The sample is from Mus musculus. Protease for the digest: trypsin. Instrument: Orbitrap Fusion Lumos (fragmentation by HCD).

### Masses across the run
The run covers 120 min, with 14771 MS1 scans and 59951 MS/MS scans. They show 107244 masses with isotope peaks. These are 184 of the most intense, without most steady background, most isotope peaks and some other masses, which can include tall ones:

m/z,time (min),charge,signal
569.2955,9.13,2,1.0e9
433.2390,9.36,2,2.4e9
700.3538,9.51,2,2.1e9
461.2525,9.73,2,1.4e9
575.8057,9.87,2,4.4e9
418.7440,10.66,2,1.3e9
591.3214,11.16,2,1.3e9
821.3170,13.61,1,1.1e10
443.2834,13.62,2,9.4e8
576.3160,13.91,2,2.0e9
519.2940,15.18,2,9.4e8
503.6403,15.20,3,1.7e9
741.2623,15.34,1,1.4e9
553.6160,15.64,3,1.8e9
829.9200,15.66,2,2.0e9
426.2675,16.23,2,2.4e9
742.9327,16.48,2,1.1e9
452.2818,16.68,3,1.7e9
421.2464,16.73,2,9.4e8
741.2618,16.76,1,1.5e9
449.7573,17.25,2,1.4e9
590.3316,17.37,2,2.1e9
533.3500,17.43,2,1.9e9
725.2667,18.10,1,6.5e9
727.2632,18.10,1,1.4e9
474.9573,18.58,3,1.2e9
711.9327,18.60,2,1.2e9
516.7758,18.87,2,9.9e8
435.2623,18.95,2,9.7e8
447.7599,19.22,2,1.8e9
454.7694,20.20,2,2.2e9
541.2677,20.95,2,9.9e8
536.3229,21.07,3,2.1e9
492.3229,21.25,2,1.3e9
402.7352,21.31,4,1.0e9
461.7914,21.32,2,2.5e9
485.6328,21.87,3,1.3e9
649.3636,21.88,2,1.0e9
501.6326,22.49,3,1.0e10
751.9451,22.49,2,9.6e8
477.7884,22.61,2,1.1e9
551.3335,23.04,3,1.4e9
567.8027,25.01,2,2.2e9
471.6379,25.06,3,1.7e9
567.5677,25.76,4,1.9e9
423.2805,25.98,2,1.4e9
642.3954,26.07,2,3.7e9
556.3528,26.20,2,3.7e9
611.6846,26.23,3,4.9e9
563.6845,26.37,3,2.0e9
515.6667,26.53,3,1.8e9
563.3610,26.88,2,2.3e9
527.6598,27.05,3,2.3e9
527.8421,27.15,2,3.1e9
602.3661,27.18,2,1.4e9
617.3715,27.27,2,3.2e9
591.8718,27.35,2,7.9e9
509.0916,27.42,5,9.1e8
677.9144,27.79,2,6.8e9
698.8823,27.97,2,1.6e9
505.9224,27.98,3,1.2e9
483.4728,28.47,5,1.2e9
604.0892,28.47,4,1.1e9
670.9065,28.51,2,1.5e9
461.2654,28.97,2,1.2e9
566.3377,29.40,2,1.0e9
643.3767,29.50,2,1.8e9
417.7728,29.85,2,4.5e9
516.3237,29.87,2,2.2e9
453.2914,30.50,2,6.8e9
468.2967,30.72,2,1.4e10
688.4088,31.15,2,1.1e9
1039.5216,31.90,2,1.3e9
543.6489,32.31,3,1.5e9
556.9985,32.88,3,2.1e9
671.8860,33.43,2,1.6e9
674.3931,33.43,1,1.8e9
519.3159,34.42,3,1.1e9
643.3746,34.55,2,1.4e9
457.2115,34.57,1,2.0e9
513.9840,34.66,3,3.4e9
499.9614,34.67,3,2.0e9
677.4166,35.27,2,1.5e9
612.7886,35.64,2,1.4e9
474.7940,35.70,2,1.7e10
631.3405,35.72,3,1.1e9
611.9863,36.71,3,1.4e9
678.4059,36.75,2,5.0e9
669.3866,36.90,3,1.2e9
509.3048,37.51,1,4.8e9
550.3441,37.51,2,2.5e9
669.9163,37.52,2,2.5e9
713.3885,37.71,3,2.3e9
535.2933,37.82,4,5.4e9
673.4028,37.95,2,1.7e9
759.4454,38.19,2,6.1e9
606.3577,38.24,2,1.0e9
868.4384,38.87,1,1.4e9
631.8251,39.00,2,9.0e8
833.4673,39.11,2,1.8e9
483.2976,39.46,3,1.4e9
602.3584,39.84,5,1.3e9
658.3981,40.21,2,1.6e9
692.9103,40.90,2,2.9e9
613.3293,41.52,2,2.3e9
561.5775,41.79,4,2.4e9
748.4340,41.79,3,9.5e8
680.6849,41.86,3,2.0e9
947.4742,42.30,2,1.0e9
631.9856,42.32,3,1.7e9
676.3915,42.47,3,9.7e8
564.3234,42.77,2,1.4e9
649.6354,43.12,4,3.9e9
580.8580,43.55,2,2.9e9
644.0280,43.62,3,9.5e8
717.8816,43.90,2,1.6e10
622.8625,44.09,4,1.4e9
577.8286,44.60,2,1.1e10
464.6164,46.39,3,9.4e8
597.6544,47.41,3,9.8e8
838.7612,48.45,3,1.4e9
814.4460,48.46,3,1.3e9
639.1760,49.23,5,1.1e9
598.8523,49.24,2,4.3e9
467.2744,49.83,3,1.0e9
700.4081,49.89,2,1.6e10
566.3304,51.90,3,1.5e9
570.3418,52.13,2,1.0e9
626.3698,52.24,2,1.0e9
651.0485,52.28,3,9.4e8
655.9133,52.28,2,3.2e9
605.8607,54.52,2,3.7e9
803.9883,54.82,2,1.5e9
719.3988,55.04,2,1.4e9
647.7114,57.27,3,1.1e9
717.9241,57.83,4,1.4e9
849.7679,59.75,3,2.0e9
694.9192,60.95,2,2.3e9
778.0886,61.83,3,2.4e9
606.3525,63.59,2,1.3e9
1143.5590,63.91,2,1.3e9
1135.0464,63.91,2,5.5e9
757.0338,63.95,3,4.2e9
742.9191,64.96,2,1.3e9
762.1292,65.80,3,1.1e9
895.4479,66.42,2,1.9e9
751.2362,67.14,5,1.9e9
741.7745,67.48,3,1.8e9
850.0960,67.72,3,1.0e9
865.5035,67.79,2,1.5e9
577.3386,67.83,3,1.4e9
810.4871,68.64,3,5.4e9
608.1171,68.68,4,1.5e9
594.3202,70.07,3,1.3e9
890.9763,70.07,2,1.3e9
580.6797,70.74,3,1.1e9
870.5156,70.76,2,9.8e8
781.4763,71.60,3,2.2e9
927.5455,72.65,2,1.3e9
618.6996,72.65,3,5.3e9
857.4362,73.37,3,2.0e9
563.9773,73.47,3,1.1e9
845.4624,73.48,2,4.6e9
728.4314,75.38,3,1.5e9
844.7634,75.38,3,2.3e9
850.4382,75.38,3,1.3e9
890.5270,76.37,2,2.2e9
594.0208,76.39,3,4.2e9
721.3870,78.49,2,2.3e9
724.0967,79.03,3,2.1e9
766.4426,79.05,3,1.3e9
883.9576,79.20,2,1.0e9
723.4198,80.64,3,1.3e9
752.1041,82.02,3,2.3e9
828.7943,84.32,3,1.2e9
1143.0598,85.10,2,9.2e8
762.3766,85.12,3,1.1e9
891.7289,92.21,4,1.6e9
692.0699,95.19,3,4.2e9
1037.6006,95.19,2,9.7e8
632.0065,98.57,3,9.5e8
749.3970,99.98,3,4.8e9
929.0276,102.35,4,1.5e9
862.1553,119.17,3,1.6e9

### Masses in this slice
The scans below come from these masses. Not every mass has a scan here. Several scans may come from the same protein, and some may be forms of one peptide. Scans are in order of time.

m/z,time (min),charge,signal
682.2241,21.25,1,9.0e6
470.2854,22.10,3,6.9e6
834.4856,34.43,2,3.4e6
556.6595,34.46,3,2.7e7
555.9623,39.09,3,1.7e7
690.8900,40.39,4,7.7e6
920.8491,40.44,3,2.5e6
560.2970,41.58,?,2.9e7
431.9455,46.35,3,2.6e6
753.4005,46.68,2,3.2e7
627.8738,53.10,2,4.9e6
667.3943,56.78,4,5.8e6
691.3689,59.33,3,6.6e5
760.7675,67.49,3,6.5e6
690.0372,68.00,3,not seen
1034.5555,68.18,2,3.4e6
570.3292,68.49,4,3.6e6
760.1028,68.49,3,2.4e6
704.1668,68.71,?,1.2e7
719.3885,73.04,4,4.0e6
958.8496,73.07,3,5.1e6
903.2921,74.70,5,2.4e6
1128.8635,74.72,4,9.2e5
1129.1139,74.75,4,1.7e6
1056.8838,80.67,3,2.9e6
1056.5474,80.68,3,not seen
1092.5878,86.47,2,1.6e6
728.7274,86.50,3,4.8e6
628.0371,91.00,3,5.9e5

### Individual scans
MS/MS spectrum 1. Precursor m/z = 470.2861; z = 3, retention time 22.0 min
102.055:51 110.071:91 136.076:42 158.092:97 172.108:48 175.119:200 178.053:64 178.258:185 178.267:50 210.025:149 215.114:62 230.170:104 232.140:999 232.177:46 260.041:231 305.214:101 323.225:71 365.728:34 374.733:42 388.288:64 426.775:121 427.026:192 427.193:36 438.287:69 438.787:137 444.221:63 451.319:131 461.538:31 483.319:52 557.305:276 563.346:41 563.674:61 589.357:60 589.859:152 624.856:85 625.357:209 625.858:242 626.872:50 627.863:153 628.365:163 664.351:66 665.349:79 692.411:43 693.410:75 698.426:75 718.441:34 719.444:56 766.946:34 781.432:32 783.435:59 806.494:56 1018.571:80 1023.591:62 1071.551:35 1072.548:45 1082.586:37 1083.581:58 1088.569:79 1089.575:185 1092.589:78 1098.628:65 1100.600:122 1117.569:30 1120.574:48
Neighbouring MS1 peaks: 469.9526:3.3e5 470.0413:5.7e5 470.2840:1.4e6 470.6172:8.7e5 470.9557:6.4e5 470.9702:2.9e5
Fragment ions:
y1 +R 175.119
y2 +G 232.140
y4 +PD 444.221
y5 +L 557.305
b2²⁺ +(tmtpro)-K(tmtpro)D 426.775
b3²⁺ +L 483.319
b5²⁺ +PD 589.357
y1-NH3 158.092
y2-NH3 215.114
y4-NH3 427.193
cleaved tag 305.214
Candidates, best first:
* (tmtpro)-K(tmtpro)DLPDGR: 90%
Source protein: Titin (Ttn, A2ASS6)

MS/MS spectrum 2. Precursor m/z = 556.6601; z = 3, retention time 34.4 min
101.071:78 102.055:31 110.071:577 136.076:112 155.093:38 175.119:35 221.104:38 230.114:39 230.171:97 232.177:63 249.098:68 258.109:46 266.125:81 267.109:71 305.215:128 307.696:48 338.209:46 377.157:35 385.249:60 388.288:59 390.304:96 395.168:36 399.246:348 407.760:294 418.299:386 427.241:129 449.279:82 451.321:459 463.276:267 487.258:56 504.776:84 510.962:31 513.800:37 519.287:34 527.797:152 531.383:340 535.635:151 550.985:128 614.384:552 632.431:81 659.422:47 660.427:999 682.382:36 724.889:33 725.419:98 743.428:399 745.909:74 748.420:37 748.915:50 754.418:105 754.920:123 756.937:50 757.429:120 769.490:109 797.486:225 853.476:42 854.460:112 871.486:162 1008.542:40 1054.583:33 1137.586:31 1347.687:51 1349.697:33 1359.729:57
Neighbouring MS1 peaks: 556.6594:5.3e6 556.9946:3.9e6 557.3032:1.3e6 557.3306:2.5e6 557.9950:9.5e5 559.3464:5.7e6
Fragment ions:
y1 +K(tmtpro) 451.321
y2 +Y 614.384
y2²⁺ 307.696
y3 +E 743.428
y4 +Q 871.486
y5 +H 1008.542
y5²⁺ 504.776
y6 +E 1137.586
b1 +(tmtpro)-L 418.299
b2 +I 531.383
b3 +E 660.427
b4 +H 797.486
b4²⁺ 399.246
b5²⁺ +Q 463.276
b6 +E 1054.583
b6²⁺ 527.797
y3-H2O 725.419
y4-H2O 853.476
y4-NH3 854.460
y4-H2O²⁺ 427.241
b6-NH3²⁺ 519.287
a1 390.304
a3 632.431
a4 769.490
prec-NH3³⁺ 550.985
internal QE-CO 230.114
internal EH-H2O 249.098
internal QE 258.109
internal HQ 266.125
internal EH 267.109
internal EHQ-H2O 377.157
internal EHQ 395.168
immonium Q 101.071
immonium E 102.055
immonium H 110.071
immonium Y 136.076
cleaved tag 305.215
Candidates, best first:
* (tmtpro)-LIEHQEYK(tmtpro): 99%
Source protein: Titin (Ttn, A2ASS6)

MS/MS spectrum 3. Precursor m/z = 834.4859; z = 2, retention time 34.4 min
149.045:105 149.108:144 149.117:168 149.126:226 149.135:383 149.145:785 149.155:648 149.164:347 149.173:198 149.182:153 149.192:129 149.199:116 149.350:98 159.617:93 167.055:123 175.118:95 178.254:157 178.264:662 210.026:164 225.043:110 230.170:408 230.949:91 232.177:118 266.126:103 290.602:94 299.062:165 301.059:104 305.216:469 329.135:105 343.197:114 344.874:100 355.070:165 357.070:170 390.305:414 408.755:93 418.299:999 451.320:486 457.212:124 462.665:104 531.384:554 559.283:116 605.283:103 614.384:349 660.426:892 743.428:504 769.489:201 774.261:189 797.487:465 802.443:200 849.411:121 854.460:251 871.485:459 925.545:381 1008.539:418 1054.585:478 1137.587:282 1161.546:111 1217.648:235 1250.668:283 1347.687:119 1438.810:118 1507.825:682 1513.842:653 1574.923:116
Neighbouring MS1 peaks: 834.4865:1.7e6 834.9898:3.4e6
Same neutral mass as scan 2, in a different charge state and at about the same time. Shared peaks include that scan's b4, b6, y1, y2, y3, y4, y5 and y6.
Fragment ions:
y1 +K(tmtpro) 451.320
y2 +Y 614.384
y3 +E 743.428
y4 +Q 871.485
y5 +H 1008.539
y6 +E 1137.587
y7 +I 1250.668
b1 +(tmtpro)-L 418.299
b2 +I 531.384
b3 +E 660.426
b4 +H 797.487
b5 +Q 925.545
b6 +E 1054.585
b7 +Y 1217.648
y4-NH3 854.460
a1 390.305
a4 769.489
internal HQ 266.126
cleaved tag 305.216
Candidates, best first:
* (tmtpro)-LIEHQEYK(tmtpro): 99%
Source protein: Titin (Ttn, A2ASS6)

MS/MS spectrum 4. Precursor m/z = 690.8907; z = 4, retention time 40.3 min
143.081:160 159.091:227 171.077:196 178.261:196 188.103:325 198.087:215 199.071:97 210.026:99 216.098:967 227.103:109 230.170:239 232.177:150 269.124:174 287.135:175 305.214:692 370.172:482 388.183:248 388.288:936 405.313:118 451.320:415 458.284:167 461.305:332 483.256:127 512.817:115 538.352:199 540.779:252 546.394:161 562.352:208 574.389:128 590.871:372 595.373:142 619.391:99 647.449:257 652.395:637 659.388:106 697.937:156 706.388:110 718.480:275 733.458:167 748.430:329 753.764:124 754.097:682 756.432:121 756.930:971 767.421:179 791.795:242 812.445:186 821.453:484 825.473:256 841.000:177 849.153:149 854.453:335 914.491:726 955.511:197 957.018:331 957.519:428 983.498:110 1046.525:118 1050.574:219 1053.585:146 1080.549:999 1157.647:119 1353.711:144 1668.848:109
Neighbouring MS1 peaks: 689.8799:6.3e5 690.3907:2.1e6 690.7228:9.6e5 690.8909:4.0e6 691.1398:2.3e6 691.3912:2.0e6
Fragment ions:
y1 +K(tmtpro) 451.320
y2 +S 538.352
y3 +G 595.373
y4 +G 652.395
y5 +D 767.421
y6 +S 854.453
y7 +E 983.498
y8 +P 1080.549
y8²⁺ 540.779
y9²⁺ +K(tmtpro) 756.930
y10²⁺ +E 821.453
y11²⁺ +W 914.491
y12³⁺ +K(tmtpro) 754.097
y13³⁺ +I 791.795
y14³⁺ +T 825.473
y15³⁺ +A 849.153
b2 +NT 216.098
b3 +A 287.135
b4 +T 388.183
b9²⁺ 841.000
y10-H2O²⁺ 812.445
b2-H2O 198.087
b2-NH3 199.071
b3-H2O 269.124
b4-H2O 370.172
b5-H2O 483.256
b6-H2O²⁺ 458.284
a2 188.103
internal PE 227.103
internal IK(tmtpro) 546.394
internal EK(tmtpro) 562.352
internal K(tmtpro)W 619.391
internal ATIK(tmtpro) 718.480
internal K(tmtpro)WE 748.430
immonium W 159.091
cleaved tag 305.214
Candidates, best first:
* NTATIK(tmtpro)WEK(tmtpro)PESDGGSK(tmtpro): 99%
Source protein: Titin (Ttn, A2ASS6)

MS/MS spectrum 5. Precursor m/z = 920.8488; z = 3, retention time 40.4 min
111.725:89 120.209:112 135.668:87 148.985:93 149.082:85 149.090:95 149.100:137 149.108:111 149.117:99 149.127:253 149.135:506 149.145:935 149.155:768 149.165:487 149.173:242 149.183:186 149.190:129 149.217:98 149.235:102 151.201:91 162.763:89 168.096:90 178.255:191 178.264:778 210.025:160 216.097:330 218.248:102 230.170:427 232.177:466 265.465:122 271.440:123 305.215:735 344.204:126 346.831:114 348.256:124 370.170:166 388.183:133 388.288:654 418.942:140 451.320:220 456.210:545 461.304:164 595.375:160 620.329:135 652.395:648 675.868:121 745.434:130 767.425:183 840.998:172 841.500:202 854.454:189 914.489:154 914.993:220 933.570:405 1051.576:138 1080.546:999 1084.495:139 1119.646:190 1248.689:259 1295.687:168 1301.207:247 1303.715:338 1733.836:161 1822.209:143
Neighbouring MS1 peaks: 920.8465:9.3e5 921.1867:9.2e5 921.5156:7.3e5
Same neutral mass as scan 4, at another charge and at about the same time. Recurring here: that scan's b9²⁺, y1, y3, y4, y5, y6, y8 and y11²⁺.
Fragment ions:
y1 +K(tmtpro) 451.320
y3 +GS 595.375
y4 +G 652.395
y5 +D 767.425
y6 +S 854.454
y8 +PE 1080.546
y11²⁺ +WEK(tmtpro) 914.489
b2 +NT 216.097
b4 +AT 388.183
b6 +IK(tmtpro) 933.570
b7 +W 1119.646
b8 +E 1248.689
b9²⁺ +K(tmtpro) 840.998
b4-H2O 370.170
cleaved tag 305.215
b9²⁺ 13C 841.500
y11²⁺ 13C 914.993
Candidates, best first:
* NTATIK(tmtpro)WEK(tmtpro)PESDGGSK(tmtpro): 99%
Source protein: Titin (Ttn, A2ASS6)

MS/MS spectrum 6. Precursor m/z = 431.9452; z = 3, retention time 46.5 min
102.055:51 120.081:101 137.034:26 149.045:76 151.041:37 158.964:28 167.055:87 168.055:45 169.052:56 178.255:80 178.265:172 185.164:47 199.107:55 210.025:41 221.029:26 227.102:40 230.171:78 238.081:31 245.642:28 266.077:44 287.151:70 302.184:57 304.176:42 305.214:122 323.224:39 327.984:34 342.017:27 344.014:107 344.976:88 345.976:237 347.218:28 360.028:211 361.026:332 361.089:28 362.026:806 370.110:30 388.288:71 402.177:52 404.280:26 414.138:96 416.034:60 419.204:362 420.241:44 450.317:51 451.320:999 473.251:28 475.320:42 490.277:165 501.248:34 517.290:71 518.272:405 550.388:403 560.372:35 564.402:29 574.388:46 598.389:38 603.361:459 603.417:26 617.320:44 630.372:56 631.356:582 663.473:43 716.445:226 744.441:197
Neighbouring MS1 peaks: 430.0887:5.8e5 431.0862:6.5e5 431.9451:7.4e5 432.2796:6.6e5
Fragment ions:
y1 +K(tmtpro) 451.320
y2 +V 550.388
y3 +I 663.473
b2 +FR 304.176
b3 +D 419.204
b4 +V 518.272
b5 +I 631.356
b6 +I 744.441
b2-NH3 287.151
b3-NH3 402.177
b4-NH3 501.248
a4 490.277
a5 603.361
a6 716.445
immonium F 120.081
cleaved tag 305.214
Candidates, best first:
* FRDVIIVK(tmtpro): 99%
Source protein: Titin (Ttn, A2ASS6)

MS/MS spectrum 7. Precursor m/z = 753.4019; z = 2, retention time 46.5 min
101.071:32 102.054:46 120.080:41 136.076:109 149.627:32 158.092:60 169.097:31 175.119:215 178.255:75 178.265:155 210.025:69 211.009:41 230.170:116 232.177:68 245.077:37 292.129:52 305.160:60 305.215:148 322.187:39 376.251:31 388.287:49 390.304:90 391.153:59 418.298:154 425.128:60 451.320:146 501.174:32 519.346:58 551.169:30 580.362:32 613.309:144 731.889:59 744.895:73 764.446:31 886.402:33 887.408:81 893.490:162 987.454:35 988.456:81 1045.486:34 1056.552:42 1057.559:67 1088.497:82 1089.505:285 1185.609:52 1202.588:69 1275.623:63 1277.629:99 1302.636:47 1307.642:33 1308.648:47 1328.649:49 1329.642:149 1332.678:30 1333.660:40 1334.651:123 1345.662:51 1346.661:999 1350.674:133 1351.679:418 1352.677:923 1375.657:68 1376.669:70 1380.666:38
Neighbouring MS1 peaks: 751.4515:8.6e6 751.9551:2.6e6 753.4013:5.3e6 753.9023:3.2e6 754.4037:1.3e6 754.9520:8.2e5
Fragment ions:
y1 +R 175.119
y2 +F 322.187
y4 +YQ 613.309
y7 +GSE 886.402
y8 +T 987.454
y9 +T 1088.497
b1 +(tmtpro)-L 418.298
b2 +T 519.346
b5 +TGS 764.446
b6 +E 893.490
b7 +Y 1056.552
y1-NH3 158.092
y2-NH3 305.160
a1 390.304
immonium Q 101.071
immonium E 102.054
immonium F 120.080
immonium Y 136.076
cleaved tag 305.215
Candidates, best first:
* (tmtpro)-LTTGSEYQFR: 99%
Source protein: Titin (Ttn, A2ASS6)

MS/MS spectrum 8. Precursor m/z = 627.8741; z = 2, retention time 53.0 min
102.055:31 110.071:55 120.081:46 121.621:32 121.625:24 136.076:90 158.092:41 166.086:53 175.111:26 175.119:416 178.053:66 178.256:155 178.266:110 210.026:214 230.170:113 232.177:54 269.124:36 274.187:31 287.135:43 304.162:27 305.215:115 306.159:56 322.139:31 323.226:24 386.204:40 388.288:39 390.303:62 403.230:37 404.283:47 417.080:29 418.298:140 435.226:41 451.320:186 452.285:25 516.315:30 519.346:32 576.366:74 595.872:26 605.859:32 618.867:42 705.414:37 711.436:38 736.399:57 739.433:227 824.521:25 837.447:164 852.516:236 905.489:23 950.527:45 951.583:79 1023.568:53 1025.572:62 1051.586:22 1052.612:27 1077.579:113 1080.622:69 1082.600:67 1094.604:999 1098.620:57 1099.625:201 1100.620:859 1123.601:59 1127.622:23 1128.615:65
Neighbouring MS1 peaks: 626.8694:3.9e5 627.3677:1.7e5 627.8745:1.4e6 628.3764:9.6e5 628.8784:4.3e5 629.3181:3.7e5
Fragment ions:
y1 +R 175.119
y2 +E 304.162
y3 +V 403.230
y4 +I 516.315
y6 +GY 736.399
y7 +T 837.447
b1 +(tmtpro)-I 418.298
b2 +T 519.346
b3 +G 576.366
b4 +Y 739.433
b5 +I 852.516
b6 +V 951.583
b7 +E 1080.622
y1-NH3 158.092
y2-NH3 287.135
y3-NH3 386.204
a1 390.303
a4 711.436
a5 824.521
prec-H2O²⁺ 618.867
internal TGY 322.139
internal TGYI 435.226
immonium E 102.055
immonium Y 136.076
cleaved tag 305.215
Candidates, best first:
* (tmtpro)-ITGYIVER: 99%
Source protein: Titin (Ttn, A2ASS6)

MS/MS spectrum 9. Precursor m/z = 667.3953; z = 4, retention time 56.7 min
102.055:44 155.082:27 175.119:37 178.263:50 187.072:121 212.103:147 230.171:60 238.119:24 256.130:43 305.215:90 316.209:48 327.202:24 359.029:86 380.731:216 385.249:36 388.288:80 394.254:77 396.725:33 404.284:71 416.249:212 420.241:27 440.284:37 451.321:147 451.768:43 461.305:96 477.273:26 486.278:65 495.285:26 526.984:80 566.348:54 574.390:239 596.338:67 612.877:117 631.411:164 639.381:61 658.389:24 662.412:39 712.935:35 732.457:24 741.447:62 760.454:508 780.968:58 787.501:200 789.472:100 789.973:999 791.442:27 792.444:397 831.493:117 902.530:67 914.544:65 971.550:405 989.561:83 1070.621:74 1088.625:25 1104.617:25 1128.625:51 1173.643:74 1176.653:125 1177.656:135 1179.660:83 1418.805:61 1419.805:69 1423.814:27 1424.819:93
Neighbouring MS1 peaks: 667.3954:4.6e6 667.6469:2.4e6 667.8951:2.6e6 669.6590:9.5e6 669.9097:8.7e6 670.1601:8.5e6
Fragment ions:
y1 +K(tmtpro) 451.321
y2 +D 566.348
y4 +PE 792.444
y4²⁺ 396.725
y5²⁺ +K(tmtpro) 612.877
y6²⁺ +V 662.412
y7²⁺ +T 712.935
y8²⁺ +G 741.447
y9²⁺ +P 789.973
y9³⁺ 526.984
b1 +(tmtpro)-V 404.284
b2 +G 461.305
b3 +L 574.390
b4 +G 631.411
b5 +E 760.454
b6 +A 831.493
b7 +A 902.530
b8 +S 989.561
b9 +V 1088.625
y9-H2O²⁺ 780.968
b8-H2O 971.550
b9-H2O 1070.621
b13-H2O 1424.819
a5 732.457
internal PG 155.082
internal GE 187.072
internal PGT-H2O 238.119
internal PGT 256.130
internal PGTVK(tmtpro) 787.501
immonium E 102.055
cleaved tag 305.215
Candidates, best first:
* (tmtpro)-VGLGEAASVPGTVK(tmtpro)PEDK(tmtpro): 99%
Source protein: Titin (Ttn, A2ASS6)

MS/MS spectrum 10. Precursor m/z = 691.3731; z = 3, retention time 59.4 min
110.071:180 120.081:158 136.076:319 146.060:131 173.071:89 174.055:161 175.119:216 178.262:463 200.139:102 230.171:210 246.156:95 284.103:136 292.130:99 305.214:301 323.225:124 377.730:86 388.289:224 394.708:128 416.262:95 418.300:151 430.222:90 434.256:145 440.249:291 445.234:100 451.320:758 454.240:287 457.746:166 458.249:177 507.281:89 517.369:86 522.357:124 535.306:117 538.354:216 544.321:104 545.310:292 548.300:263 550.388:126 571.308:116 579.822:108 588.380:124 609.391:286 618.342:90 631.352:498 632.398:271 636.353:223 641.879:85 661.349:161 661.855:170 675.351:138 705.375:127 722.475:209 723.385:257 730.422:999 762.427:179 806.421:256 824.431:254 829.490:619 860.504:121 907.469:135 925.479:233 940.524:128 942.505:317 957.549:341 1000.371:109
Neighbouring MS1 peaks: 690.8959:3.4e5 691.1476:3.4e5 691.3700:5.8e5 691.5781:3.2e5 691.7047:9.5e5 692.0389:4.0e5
Fragment ions:
y1 +R 175.119
y2 +A 246.156
y4 +AV 416.262
y5 +Q 544.321
y6 +S 631.352
y7 +V 730.422
y8 +V 829.490
y9 +Q 957.549
b1 +(tmtpro)-E 434.256
b2 +T 535.306
b3 +T 636.353
b4 +S 723.385
b5 +T 824.431
b6 +T 925.479
y9-NH3 940.524
b3-H2O 618.342
b4-H2O 705.375
b5-H2O 806.421
b6-H2O 907.469
cleaved tag 305.214
Candidates, best first:
* (tmtpro)-ETTSTTW(kyn)QVVSQAVAR: 90%
Source protein: Titin (Ttn, A2ASS6)

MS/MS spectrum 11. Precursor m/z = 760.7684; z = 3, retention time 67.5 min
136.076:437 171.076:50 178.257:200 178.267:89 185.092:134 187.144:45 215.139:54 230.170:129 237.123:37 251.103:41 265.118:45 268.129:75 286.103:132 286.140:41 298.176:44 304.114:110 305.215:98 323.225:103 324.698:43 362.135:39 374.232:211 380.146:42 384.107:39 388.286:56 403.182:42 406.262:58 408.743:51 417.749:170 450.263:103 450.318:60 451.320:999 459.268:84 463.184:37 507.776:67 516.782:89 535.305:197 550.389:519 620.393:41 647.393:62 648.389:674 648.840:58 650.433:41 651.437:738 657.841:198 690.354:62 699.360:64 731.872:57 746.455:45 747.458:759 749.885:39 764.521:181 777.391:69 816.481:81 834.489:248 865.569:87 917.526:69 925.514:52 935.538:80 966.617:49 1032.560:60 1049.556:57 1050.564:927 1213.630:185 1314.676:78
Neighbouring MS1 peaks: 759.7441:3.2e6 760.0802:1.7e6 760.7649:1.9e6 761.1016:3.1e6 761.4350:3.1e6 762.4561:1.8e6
Fragment ions:
y1 +K(tmtpro) 451.320
y2 +V 550.389
y3 +T 651.437
y4 +L 764.521
y5 +T 865.569
y6 +T 966.617
b1 +(tmtpro)-T 406.262
b2 +E 535.305
b3 +I 648.389
b4 +V 747.458
b5 +S 834.489
b6 +T 935.538
b7 +D 1050.564
b8 +Y 1213.630
b9 +T 1314.676
b5-H2O 816.481
b6-H2O 917.526
b7-H2O 1032.560
a3 620.393
internal TL-CO 187.144
internal TL 215.139
internal YT-CO 237.123
internal YT 265.118
internal STD-H2O 286.103
internal STD 304.114
internal TDY-H2O 362.135
internal TDY 380.146
internal VSTD 403.182
immonium Y 136.076
cleaved tag 305.215
Candidates, best first:
* (tmtpro)-TEIVSTDYTTTLTVK(tmtpro): 99%
Source protein: Titin (Ttn, A2ASS6)

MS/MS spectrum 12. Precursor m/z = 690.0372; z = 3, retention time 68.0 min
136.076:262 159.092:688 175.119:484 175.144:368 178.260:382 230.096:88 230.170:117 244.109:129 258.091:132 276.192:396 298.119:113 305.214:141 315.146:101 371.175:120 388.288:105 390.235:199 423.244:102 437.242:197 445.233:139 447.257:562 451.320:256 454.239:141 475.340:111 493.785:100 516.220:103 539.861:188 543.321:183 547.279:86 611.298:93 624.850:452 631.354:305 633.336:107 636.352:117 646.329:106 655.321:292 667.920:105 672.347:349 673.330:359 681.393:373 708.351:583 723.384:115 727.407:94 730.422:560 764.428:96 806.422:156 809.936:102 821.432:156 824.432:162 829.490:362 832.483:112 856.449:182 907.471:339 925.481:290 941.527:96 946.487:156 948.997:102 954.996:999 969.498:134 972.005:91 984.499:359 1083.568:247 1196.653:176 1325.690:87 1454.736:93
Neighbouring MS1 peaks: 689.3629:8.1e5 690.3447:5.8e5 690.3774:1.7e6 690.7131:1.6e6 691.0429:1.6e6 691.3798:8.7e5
Against scan 10, this peptide measures about 4.01 Da lighter. Shared peaks include scan 10's b3, b4, b5, b6, y1, y6, y7 and y8.
Fragment ions:
y1 +R 175.119
y6 631.354
y7 +V 730.422
y8 +V 829.490
b3 +(tmtpro)-ETT 636.352
b4 +S 723.384
b5 +T 824.432
b6 +T 925.481
b5-H2O 806.422
b6-H2O 907.471
immonium W 159.092
cleaved tag 305.214
Candidates, best first:
* (tmtpro)-ETTSTTWQVVSQAVAR: 99%
Source protein: Titin (Ttn, A2ASS6)
Probably mixed in: (tmtpro)-GPREEIVYLPC(cam)IYR [z=3] - y4 611.298, y5 708.351, y6 821.432, y7 984.499, y8 1083.568, y9 1196.653, y10 1325.690, y11 1454.736

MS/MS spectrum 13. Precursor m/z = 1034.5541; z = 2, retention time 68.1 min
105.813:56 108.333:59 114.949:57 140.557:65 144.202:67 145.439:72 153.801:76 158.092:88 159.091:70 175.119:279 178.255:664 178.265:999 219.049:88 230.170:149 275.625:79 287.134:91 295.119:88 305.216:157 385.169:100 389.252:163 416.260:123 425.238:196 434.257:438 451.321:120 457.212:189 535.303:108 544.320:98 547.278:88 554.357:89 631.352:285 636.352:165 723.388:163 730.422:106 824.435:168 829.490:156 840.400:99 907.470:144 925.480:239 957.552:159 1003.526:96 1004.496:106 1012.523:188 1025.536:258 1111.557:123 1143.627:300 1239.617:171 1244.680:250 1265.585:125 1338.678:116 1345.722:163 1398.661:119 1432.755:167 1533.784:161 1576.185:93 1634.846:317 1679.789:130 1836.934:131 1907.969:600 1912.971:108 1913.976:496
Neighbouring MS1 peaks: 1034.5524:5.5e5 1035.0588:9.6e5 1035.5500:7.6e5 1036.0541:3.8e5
Same neutral mass as scan 12, in a different charge state and at about the same time. The peaks in common include that scan's b3, b4, b5, b6, y1, y6, y7 and y8.
Fragment ions:
y1 +R 175.119
y4 +AVA 416.260
y5 +Q 544.320
y6 +S 631.352
y7 +V 730.422
y8 +V 829.490
y9 +Q 957.552
y10 +W 1143.627
y11 +T 1244.680
y12 +T 1345.722
y13 +S 1432.755
y15 +TT 1634.846
b1 +(tmtpro)-E 434.257
b2 +T 535.303
b3 +T 636.352
b4 +S 723.388
b5 +T 824.435
b6 +T 925.480
b7 +W 1111.557
b8 +Q 1239.617
b9 +V 1338.678
y1-NH3 158.092
b6-H2O 907.470
internal SQA 287.134
immonium W 159.091
cleaved tag 305.216
Candidates, best first:
* (tmtpro)-ETTSTTWQVVSQAVAR: 99%
Source protein: Titin (Ttn, A2ASS6)

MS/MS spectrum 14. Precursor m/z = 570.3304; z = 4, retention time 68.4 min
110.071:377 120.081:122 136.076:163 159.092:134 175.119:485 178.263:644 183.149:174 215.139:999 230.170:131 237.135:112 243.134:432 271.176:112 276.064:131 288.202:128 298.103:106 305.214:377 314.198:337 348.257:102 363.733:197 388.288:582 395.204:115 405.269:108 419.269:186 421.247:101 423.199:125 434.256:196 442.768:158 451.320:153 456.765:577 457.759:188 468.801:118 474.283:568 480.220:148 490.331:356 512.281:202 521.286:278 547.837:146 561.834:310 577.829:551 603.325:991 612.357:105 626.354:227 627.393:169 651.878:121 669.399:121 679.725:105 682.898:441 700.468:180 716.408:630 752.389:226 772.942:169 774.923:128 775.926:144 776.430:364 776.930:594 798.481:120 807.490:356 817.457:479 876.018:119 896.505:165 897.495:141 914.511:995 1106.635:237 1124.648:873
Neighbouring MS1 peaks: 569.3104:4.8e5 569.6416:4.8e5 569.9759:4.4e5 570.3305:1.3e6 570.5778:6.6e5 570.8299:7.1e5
Fragment ions:
y1 +R 175.119
y2 +L 288.202
y3 +W 474.283
y4 +E 603.325
y5 +I 716.408
y6 +T 817.457
y7 +P 914.511
y7²⁺ 457.759
y9 +PL 1124.648
y11²⁺ +GK(tmtpro) 807.490
y12²⁺ +H 876.018
b2 +LE 243.134
b8²⁺ 577.829
b9²⁺ +P 626.354
b10²⁺ +L 682.898
y2-NH3 271.176
y7-H2O 896.505
y9-H2O 1106.635
y11-H2O²⁺ 798.481
b12-H2O²⁺ 772.942
a2 215.139
internal VH 237.135
internal ADVH 423.199
internal GK(tmtpro) 490.331
internal HGK(tmtpro) 627.393
internal GK(tmtpro)PL 700.468
immonium H 110.071
immonium W 159.092
cleaved tag 305.214
Candidates, best first:
* LEADVHGK(tmtpro)PLPTIEWLR: 99%
Source protein: Titin (Ttn, A2ASS6)

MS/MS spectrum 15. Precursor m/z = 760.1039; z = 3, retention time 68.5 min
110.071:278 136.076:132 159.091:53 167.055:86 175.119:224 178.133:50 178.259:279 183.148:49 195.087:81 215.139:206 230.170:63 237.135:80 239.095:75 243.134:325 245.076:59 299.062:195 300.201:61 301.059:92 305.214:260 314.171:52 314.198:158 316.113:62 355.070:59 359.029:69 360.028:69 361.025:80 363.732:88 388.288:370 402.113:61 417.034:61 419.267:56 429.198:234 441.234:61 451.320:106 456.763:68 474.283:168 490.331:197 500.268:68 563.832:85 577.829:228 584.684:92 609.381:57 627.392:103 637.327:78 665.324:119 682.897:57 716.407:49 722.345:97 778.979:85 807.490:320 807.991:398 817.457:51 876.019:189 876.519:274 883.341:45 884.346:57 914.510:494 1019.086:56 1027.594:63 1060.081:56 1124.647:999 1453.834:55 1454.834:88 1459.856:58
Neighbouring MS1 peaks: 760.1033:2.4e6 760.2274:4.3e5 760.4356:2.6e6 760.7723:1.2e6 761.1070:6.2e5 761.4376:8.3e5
The same neutral mass as scan 14, in a different charge state and at about the same time. Shared peaks include scan 14's y1, y3, y5, y6, y7, y9, y11²⁺ and y12²⁺.
Fragment ions:
y1 +R 175.119
y3 +WL 474.283
y5 +IE 716.407
y6 +T 817.457
y7 +P 914.510
y8 +L 1027.594
y9 +P 1124.647
y10²⁺ +K(tmtpro) 778.979
y11²⁺ +G 807.490
y12²⁺ +H 876.019
b2 +LE 243.134
b3 +A 314.171
b4 +D 429.198
b6 +VH 665.324
b7 +G 722.345
b8²⁺ +K(tmtpro) 577.829
b10²⁺ +PL 682.897
a2 215.139
a6 637.327
internal HG 195.087
internal VH 237.135
internal EAD 316.113
internal PTIE 441.234
internal GK(tmtpro) 490.331
internal HGK(tmtpro) 627.392
immonium H 110.071
immonium W 159.091
cleaved tag 305.214
y11²⁺ 13C 807.991
y12²⁺ 13C 876.519
Candidates, best first:
* LEADVHGK(tmtpro)PLPTIEWLR: 99%
Source protein: Titin (Ttn, A2ASS6)

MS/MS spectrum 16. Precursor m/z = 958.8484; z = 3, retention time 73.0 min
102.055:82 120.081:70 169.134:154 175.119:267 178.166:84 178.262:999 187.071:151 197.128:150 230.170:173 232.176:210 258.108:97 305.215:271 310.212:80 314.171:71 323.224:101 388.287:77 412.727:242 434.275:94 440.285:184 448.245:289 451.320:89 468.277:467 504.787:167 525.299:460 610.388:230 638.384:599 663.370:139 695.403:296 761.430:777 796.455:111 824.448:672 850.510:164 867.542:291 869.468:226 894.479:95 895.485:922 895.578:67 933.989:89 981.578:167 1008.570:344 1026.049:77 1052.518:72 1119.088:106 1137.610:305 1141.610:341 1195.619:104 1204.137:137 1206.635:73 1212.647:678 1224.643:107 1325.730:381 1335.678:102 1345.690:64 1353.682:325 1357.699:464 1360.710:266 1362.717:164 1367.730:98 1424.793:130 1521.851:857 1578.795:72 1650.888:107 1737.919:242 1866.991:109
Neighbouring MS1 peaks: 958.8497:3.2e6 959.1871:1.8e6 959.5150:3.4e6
Fragment ions:
y1 +R 175.119
y4 +PYK(tmtpro) 867.542
y4²⁺ 434.275
y5 +N 981.578
y6 +C(cam) 1141.610
y7 +A 1212.647
y8 +I 1325.730
y8²⁺ 663.370
y9 +V 1424.793
y10 +P 1521.851
y10²⁺ 761.430
y11 +E 1650.888
y12 +S 1737.919
y12²⁺ 869.468
y13²⁺ +E 933.989
y15²⁺ +AL 1026.049
y17²⁺ +GE 1119.088
y19²⁺ +GI 1204.137
b1 +(tmtpro)-Y 468.277
b2 +G 525.299
b3 +I 638.384
b4 +G 695.403
b5 +E 824.448
b6 +A 895.485
b7 +L 1008.570
b8 +E 1137.610
b9 +S 1224.643
b10 +E 1353.682
y4-NH3 850.510
y7-NH3 1195.619
b9-H2O 1206.635
b10-H2O 1335.678
a1 440.285
a3 610.388
a5 796.455
internal PV-CO 169.134
internal GE 187.071
internal PV 197.128
internal GEA 258.108
internal PVI 310.212
internal EAL 314.171
immonium E 102.055
cleaved tag 305.215
Candidates, best first:
* (tmtpro)-YGIGEALESEPVIAC(cam)NPYK(tmtpro)R: 99%
Source protein: Titin (Ttn, A2ASS6)

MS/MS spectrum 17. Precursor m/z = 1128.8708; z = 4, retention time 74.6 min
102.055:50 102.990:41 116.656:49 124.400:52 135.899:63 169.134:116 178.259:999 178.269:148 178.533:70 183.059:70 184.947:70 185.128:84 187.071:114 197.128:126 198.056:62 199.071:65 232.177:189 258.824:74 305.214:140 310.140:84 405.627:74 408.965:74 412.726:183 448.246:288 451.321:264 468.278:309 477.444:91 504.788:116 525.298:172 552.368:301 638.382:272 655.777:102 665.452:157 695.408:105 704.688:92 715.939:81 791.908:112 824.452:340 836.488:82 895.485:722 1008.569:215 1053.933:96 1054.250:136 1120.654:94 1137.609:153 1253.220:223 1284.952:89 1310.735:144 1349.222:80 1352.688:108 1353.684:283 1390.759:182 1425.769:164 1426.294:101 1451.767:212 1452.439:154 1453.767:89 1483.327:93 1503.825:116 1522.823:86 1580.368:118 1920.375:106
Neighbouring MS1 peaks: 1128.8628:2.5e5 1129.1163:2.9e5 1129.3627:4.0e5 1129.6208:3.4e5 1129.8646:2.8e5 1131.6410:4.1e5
Compared with scan 16, this peptide measures about 1637.93 Da heavier. Recurring here: scan 16's b2, b3, b4, b5, b6, b7, b8 and b10. Shifted by that mass, divided by the ion's charge: scan 16's y4²⁺ to 1253.220 (y18²⁺ here), y10²⁺ to 1580.368 (y24²⁺ here).
Fragment ions:
y1 +K(tmtpro) 451.321
y2 +T 552.368
y3 +I 665.452
y8 1120.654
y18²⁺ 1253.220
y21²⁺ +AC(cam)N 1425.769
y24²⁺ +PVI 1580.368
y24³⁺ 1053.933
b1 +(tmtpro)-Y 468.278
b2 +G 525.298
b3 +I 638.382
b4 +G 695.408
b5 +E 824.452
b6 +A 895.485
b7 +L 1008.569
b8 +E 1137.609
b10 +SE 1353.684
y23-H2O²⁺ 1522.823
internal PV-CO 169.134
internal AL 185.128
internal GE 187.071
internal PV 197.128
immonium E 102.055
cleaved tag 305.214
Candidates, best first:
* (tmtpro)-YGIGEALESEPVIAC(cam)NPYK(tmtpro)RPGPPSTPEASAITK(tmtpro): 90%
Source protein: Titin (Ttn, A2ASS6)

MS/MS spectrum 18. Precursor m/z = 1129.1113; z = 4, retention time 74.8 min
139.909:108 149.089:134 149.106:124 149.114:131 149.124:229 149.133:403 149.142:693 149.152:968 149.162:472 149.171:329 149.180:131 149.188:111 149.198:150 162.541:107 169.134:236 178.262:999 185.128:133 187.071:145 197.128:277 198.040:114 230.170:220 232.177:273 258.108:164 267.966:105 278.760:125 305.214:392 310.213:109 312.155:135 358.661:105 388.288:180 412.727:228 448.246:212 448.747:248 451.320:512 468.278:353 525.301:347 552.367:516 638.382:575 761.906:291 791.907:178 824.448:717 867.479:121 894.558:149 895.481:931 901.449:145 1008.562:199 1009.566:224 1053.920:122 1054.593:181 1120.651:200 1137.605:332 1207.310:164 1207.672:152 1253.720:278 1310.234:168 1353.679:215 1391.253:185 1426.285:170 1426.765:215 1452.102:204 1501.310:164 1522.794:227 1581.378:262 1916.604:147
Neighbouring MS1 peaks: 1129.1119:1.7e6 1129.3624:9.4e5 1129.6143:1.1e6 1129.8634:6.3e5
Fragment ions:
y1 +K(tmtpro) 451.320
y2 +T 552.367
y6 894.558
y8 +PE 1120.651
y21²⁺ 1426.285
b1 +(tmtpro)-Y 468.278
b2 +G 525.301
b3 +I 638.382
b5 +GE 824.448
b6 +A 895.481
b7 +L 1008.562
b8 +E 1137.605
b10 +SE 1353.679
internal GEA 258.108
internal PVI 310.213
cleaved tag 305.214
b7 13C 1009.566
Candidates, best first:
* (tmtpro)-YGIGEALESEPVIAC(cam)N(deam)PYK(tmtpro)RPGPPSTPEASAITK(tmtpro): 25%
* (tmtpro)-YGIGEALESEPVIAC(cam)NPYK(tmtpro)RPGPPSTPEASAITK(tmtpro) via the M+1 peak: 10%
* another sequence or form: 65%
Source protein: Titin (Ttn, A2ASS6), if the peptide is right

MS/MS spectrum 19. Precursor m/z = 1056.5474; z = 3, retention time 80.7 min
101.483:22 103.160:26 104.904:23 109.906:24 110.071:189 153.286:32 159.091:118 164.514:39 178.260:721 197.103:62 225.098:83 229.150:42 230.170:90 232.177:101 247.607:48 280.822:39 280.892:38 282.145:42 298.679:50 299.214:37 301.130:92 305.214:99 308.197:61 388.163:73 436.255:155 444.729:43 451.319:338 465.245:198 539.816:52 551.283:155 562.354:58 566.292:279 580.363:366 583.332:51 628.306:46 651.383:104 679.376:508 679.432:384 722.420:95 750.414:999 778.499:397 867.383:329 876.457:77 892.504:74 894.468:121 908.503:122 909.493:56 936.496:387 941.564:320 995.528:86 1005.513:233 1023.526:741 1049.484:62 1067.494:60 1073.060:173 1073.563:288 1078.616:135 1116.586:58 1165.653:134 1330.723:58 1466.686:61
Fragment ions:
y1 +K(tmtpro) 451.319
y2 +E 580.363
y3 +V 679.432
y4 +V 778.499
y5 +Y 941.564
y6 +H 1078.616
y6²⁺ 539.816
y7 +S 1165.653
y7²⁺ 583.332
y17²⁺ 1073.060
y18²⁺ +S 1116.586
b1 +(tmtpro)-C(cam) 465.245
b2 +T 566.292
b3 +L 679.376
b4 +A 750.414
b5 +W 936.496
b6 +S 1023.526
b9 +PPL 1330.723
y2-H2O 562.354
b6-H2O 1005.513
a3 651.383
a4 722.420
a5 908.503
a6 995.528
internal SH-CO 197.103
internal SH 225.098
internal SPP 282.145
internal HY 301.130
internal PPL 308.197
internal SHY 388.163
internal PPLQ 436.255
internal PPLQD 551.283
immonium H 110.071
immonium W 159.091
cleaved tag 305.214
y17²⁺ 13C 1073.563
Candidates, best first:
* (tmtpro)-C(cam)TLAWSPPLQDGGSDISHYVVEK(tmtpro): 99%
Source protein: Titin (Ttn, A2ASS6)

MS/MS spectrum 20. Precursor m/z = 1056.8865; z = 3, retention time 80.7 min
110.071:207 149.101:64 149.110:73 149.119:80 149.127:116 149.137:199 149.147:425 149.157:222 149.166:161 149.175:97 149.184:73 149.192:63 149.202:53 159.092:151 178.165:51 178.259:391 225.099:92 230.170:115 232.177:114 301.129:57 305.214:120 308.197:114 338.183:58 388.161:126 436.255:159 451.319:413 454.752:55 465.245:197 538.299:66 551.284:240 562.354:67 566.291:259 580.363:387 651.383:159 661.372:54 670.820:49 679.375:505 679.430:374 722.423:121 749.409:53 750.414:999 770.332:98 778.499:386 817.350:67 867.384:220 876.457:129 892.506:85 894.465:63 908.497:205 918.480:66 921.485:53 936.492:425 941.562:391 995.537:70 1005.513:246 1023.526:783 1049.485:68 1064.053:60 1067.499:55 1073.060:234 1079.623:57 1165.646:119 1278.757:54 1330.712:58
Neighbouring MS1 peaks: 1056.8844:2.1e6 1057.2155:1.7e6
Fragment ions:
y1 +K(tmtpro) 451.319
y2 +E 580.363
y3 +V 679.430
y4 +V 778.499
y5 +Y 941.562
y7 +SH 1165.646
y17²⁺ 1073.060
b1 +(tmtpro)-C(cam) 465.245
b2 +T 566.291
b3 +L 679.375
b4 +A 750.414
b5 +W 936.492
b6 +S 1023.526
b9 +PPL 1330.712
y2-H2O 562.354
y17-H2O²⁺ 1064.053
b3-H2O 661.372
b5-H2O 918.480
b6-H2O 1005.513
a2 538.299
a3 651.383
a4 722.423
a5 908.497
internal SH 225.099
internal HY 301.129
internal PPL 308.197
internal ISH 338.183
internal SHY 388.161
internal PPLQ 436.255
internal PPLQD 551.284
immonium H 110.071
immonium W 159.092
cleaved tag 305.214
Candidates, best first:
* (tmtpro)-C(cam)TLAWSPPLQDGGSDISHYVVEK(tmtpro) via the M+1 peak: 99%
Source protein: Titin (Ttn, A2ASS6)

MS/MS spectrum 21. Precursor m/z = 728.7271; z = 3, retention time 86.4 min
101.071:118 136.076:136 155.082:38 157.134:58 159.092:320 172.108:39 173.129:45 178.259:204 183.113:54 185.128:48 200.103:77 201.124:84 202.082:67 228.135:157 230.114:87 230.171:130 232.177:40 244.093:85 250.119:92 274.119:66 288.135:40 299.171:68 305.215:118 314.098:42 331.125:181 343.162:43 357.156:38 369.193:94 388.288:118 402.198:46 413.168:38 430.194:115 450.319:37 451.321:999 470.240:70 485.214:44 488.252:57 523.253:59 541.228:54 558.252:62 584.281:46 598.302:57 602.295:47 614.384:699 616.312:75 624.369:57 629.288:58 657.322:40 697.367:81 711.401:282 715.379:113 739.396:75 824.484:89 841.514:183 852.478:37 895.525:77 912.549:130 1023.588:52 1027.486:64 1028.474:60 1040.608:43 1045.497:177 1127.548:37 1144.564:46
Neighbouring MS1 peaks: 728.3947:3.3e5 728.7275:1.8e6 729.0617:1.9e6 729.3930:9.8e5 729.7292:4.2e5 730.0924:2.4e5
Fragment ions:
y1 +K(tmtpro) 451.321
y2 +Y 614.384
y4 +LN 841.514
y5 +A 912.549
y6 +Q 1040.608
b2 +LS 201.124
b4 +WT 488.252
b5 +Q 616.312
b6 +V 715.379
b9 +SNE 1045.497
b10 +V 1144.564
y3-NH3 711.401
y4-NH3 824.484
y5-NH3 895.525
y6-NH3 1023.588
b2-H2O 183.113
b3-H2O 369.193
b4-H2O 470.240
b5-H2O 598.302
b6-H2O 697.367
b9-H2O 1027.486
b9-NH3 1028.474
b10-NH3 1127.548
a2 173.129
internal AL-CO 157.134
internal QA-CO 172.108
internal AL 185.128
internal QA 200.103
internal SN 202.082
internal QV 228.135
internal TQ 230.114
internal NE 244.093
internal SW 274.119
internal WT 288.135
internal VQA 299.171
internal SNE 331.125
internal NEV 343.162
internal VSNE 430.194
immonium Q 101.071
immonium Y 136.076
immonium W 159.092
cleaved tag 305.215
Candidates, best first:
* LSWTQVSNEVQALNYK(tmtpro): 99%
Source protein: Titin (Ttn, A2ASS6)

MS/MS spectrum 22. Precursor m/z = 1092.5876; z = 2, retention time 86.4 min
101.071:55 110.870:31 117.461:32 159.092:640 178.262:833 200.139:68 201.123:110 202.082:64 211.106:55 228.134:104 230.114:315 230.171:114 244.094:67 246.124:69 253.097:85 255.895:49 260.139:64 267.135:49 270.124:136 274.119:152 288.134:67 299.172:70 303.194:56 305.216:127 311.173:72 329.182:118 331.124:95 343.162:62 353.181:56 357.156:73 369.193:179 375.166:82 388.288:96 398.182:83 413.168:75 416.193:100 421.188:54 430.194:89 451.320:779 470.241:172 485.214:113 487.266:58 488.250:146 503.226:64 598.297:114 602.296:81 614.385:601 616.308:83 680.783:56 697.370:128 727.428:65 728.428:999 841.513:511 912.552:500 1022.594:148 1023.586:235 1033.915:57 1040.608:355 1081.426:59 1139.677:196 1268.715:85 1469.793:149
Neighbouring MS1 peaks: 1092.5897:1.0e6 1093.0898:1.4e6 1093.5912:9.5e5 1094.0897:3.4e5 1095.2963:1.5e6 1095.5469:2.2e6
Same neutral mass as scan 21, in a different charge state and at about the same time. The peaks in common include that scan's b2, b4, b5, y1, y2, y4, y5 and y6.
Fragment ions:
y1 +K(tmtpro) 451.320
y2 +Y 614.385
y3 +N 728.428
y4 +L 841.513
y5 +A 912.552
y6 +Q 1040.608
y7 +V 1139.677
y8 +E 1268.715
y10 +SN 1469.793
b2 +LS 201.123
b4 +WT 488.250
b5 +Q 616.308
y6-NH3 1023.586
b3-H2O 369.193
b4-H2O 470.241
b5-H2O 598.297
b6-H2O 697.370
internal QV-CO 200.139
internal SN 202.082
internal QV 228.134
internal TQ 230.114
internal NE 244.094
internal SW-CO 246.124
internal WT-CO 260.139
internal WT-H2O 270.124
internal SW 274.119
internal WT 288.134
internal VQA 299.172
internal TQV-H2O 311.173
internal TQV 329.182
internal SNE 331.124
internal NEV 343.162
internal SWT-H2O 357.156
internal SWT 375.166
internal WTQ-H2O 398.182
internal WTQ 416.193
internal VSNE 430.194
internal SWTQ 503.226
immonium Q 101.071
immonium W 159.092
cleaved tag 305.216
Candidates, best first:
* LSWTQVSNEVQALNYK(tmtpro): 99%
Source protein: Titin (Ttn, A2ASS6)

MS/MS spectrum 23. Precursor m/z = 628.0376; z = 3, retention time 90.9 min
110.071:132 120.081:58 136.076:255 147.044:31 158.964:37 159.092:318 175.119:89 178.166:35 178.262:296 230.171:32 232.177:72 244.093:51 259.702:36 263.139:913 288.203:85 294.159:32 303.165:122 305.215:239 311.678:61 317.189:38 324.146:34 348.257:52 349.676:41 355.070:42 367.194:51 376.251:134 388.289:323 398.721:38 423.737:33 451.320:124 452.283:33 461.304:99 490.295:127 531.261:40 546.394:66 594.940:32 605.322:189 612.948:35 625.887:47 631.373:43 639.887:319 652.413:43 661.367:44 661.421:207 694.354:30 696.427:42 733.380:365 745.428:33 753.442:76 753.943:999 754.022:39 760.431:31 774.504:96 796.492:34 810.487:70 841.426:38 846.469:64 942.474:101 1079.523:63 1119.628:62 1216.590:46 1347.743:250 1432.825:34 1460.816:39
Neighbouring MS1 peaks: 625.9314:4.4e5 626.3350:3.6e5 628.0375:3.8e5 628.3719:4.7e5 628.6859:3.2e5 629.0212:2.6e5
Fragment ions:
y2 +PF 263.139
b1 +(tmtpro)-A 376.251
b2 +N 490.295
b3 +D 605.322
b4 +Q 733.380
b5 +L 846.469
b6²⁺ +K(tmtpro) 639.887
b7²⁺ +I 696.427
b8²⁺ +D 753.943
b9²⁺ +I 810.487
b6-NH3²⁺ 631.373
b8-NH3²⁺ 745.428
a1 348.257
internal DQ 244.093
internal LK(tmtpro) 546.394
internal K(tmtpro)ID 661.421
internal LK(tmtpro)ID 774.504
immonium F 120.081
cleaved tag 305.215
Candidates, best first:
* (tmtpro)-ANDQLK(tmtpro)IDIPF: 99%
Source protein: Titin (Ttn, A2ASS6)

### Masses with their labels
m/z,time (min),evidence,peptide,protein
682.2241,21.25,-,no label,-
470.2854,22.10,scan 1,(tmtpro)-K(tmtpro)DLPDGR,Ttn
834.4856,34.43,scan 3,(tmtpro)-LIEHQEYK(tmtpro),Ttn
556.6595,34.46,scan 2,(tmtpro)-LIEHQEYK(tmtpro),Ttn
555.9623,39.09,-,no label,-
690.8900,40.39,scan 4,NTATIK(tmtpro)WEK(tmtpro)PESDGGSK(tmtpro),Ttn
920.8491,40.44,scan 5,NTATIK(tmtpro)WEK(tmtpro)PESDGGSK(tmtpro),Ttn
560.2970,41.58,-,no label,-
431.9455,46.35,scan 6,FRDVIIVK(tmtpro),Ttn
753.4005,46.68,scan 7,(tmtpro)-LTTGSEYQFR,Ttn
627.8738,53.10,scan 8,(tmtpro)-ITGYIVER,Ttn
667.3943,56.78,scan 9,(tmtpro)-VGLGEAASVPGTVK(tmtpro)PEDK(tmtpro),Ttn
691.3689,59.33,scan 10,(tmtpro)-ETTSTTW(kyn)QVVSQAVAR,Ttn
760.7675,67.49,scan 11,(tmtpro)-TEIVSTDYTTTLTVK(tmtpro),Ttn
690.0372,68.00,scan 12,(tmtpro)-ETTSTTWQVVSQAVAR,Ttn
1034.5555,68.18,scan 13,(tmtpro)-ETTSTTWQVVSQAVAR,Ttn
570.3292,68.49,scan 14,LEADVHGK(tmtpro)PLPTIEWLR,Ttn
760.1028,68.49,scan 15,LEADVHGK(tmtpro)PLPTIEWLR,Ttn
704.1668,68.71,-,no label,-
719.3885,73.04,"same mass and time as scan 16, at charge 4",(tmtpro)-YGIGEALESEPVIAC(cam)NPYK(tmtpro)R,Ttn
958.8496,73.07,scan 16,(tmtpro)-YGIGEALESEPVIAC(cam)NPYK(tmtpro)R,Ttn
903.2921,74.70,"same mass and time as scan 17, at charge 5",(tmtpro)-YGIGEALESEPVIAC(cam)NPYK(tmtpro)RPGPPSTPEASAITK(tmtpro),Ttn
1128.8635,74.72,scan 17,(tmtpro)-YGIGEALESEPVIAC(cam)NPYK(tmtpro)RPGPPSTPEASAITK(tmtpro),Ttn
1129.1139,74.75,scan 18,(tmtpro)-YGIGEALESEPVIAC(cam)N(deam)PYK(tmtpro)RPGPPSTPEASAITK(tmtpro) (only a guess),"Ttn, if the peptide is right"
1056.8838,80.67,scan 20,(tmtpro)-C(cam)TLAWSPPLQDGGSDISHYVVEK(tmtpro) via the M+1 peak,Ttn
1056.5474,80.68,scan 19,(tmtpro)-C(cam)TLAWSPPLQDGGSDISHYVVEK(tmtpro),Ttn
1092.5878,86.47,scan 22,LSWTQVSNEVQALNYK(tmtpro),Ttn
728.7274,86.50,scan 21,LSWTQVSNEVQALNYK(tmtpro),Ttn
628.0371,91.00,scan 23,(tmtpro)-ANDQLK(tmtpro)IDIPF,Ttn

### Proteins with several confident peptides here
- Scans 1, 2, 3, 4, 5, 6, 7, 8, 9, 10, 11, 12, 13, 14, 15, 16, 17, 19, 20, 21, 22 and 23: 15 peptides of Titin (Ttn, A2ASS6). These scans cover residues 25434-25450, 25525-25547, 25774-25781, 25790-25807, 26431-26437, 26636-26651, 26671-26704, 27099-27115, 27197-27207, 27317-27332, 27340-27349, 27505-27512, 27584-27591 and 27625-27639 of its 35213 residues. Scan 18 may belong here too.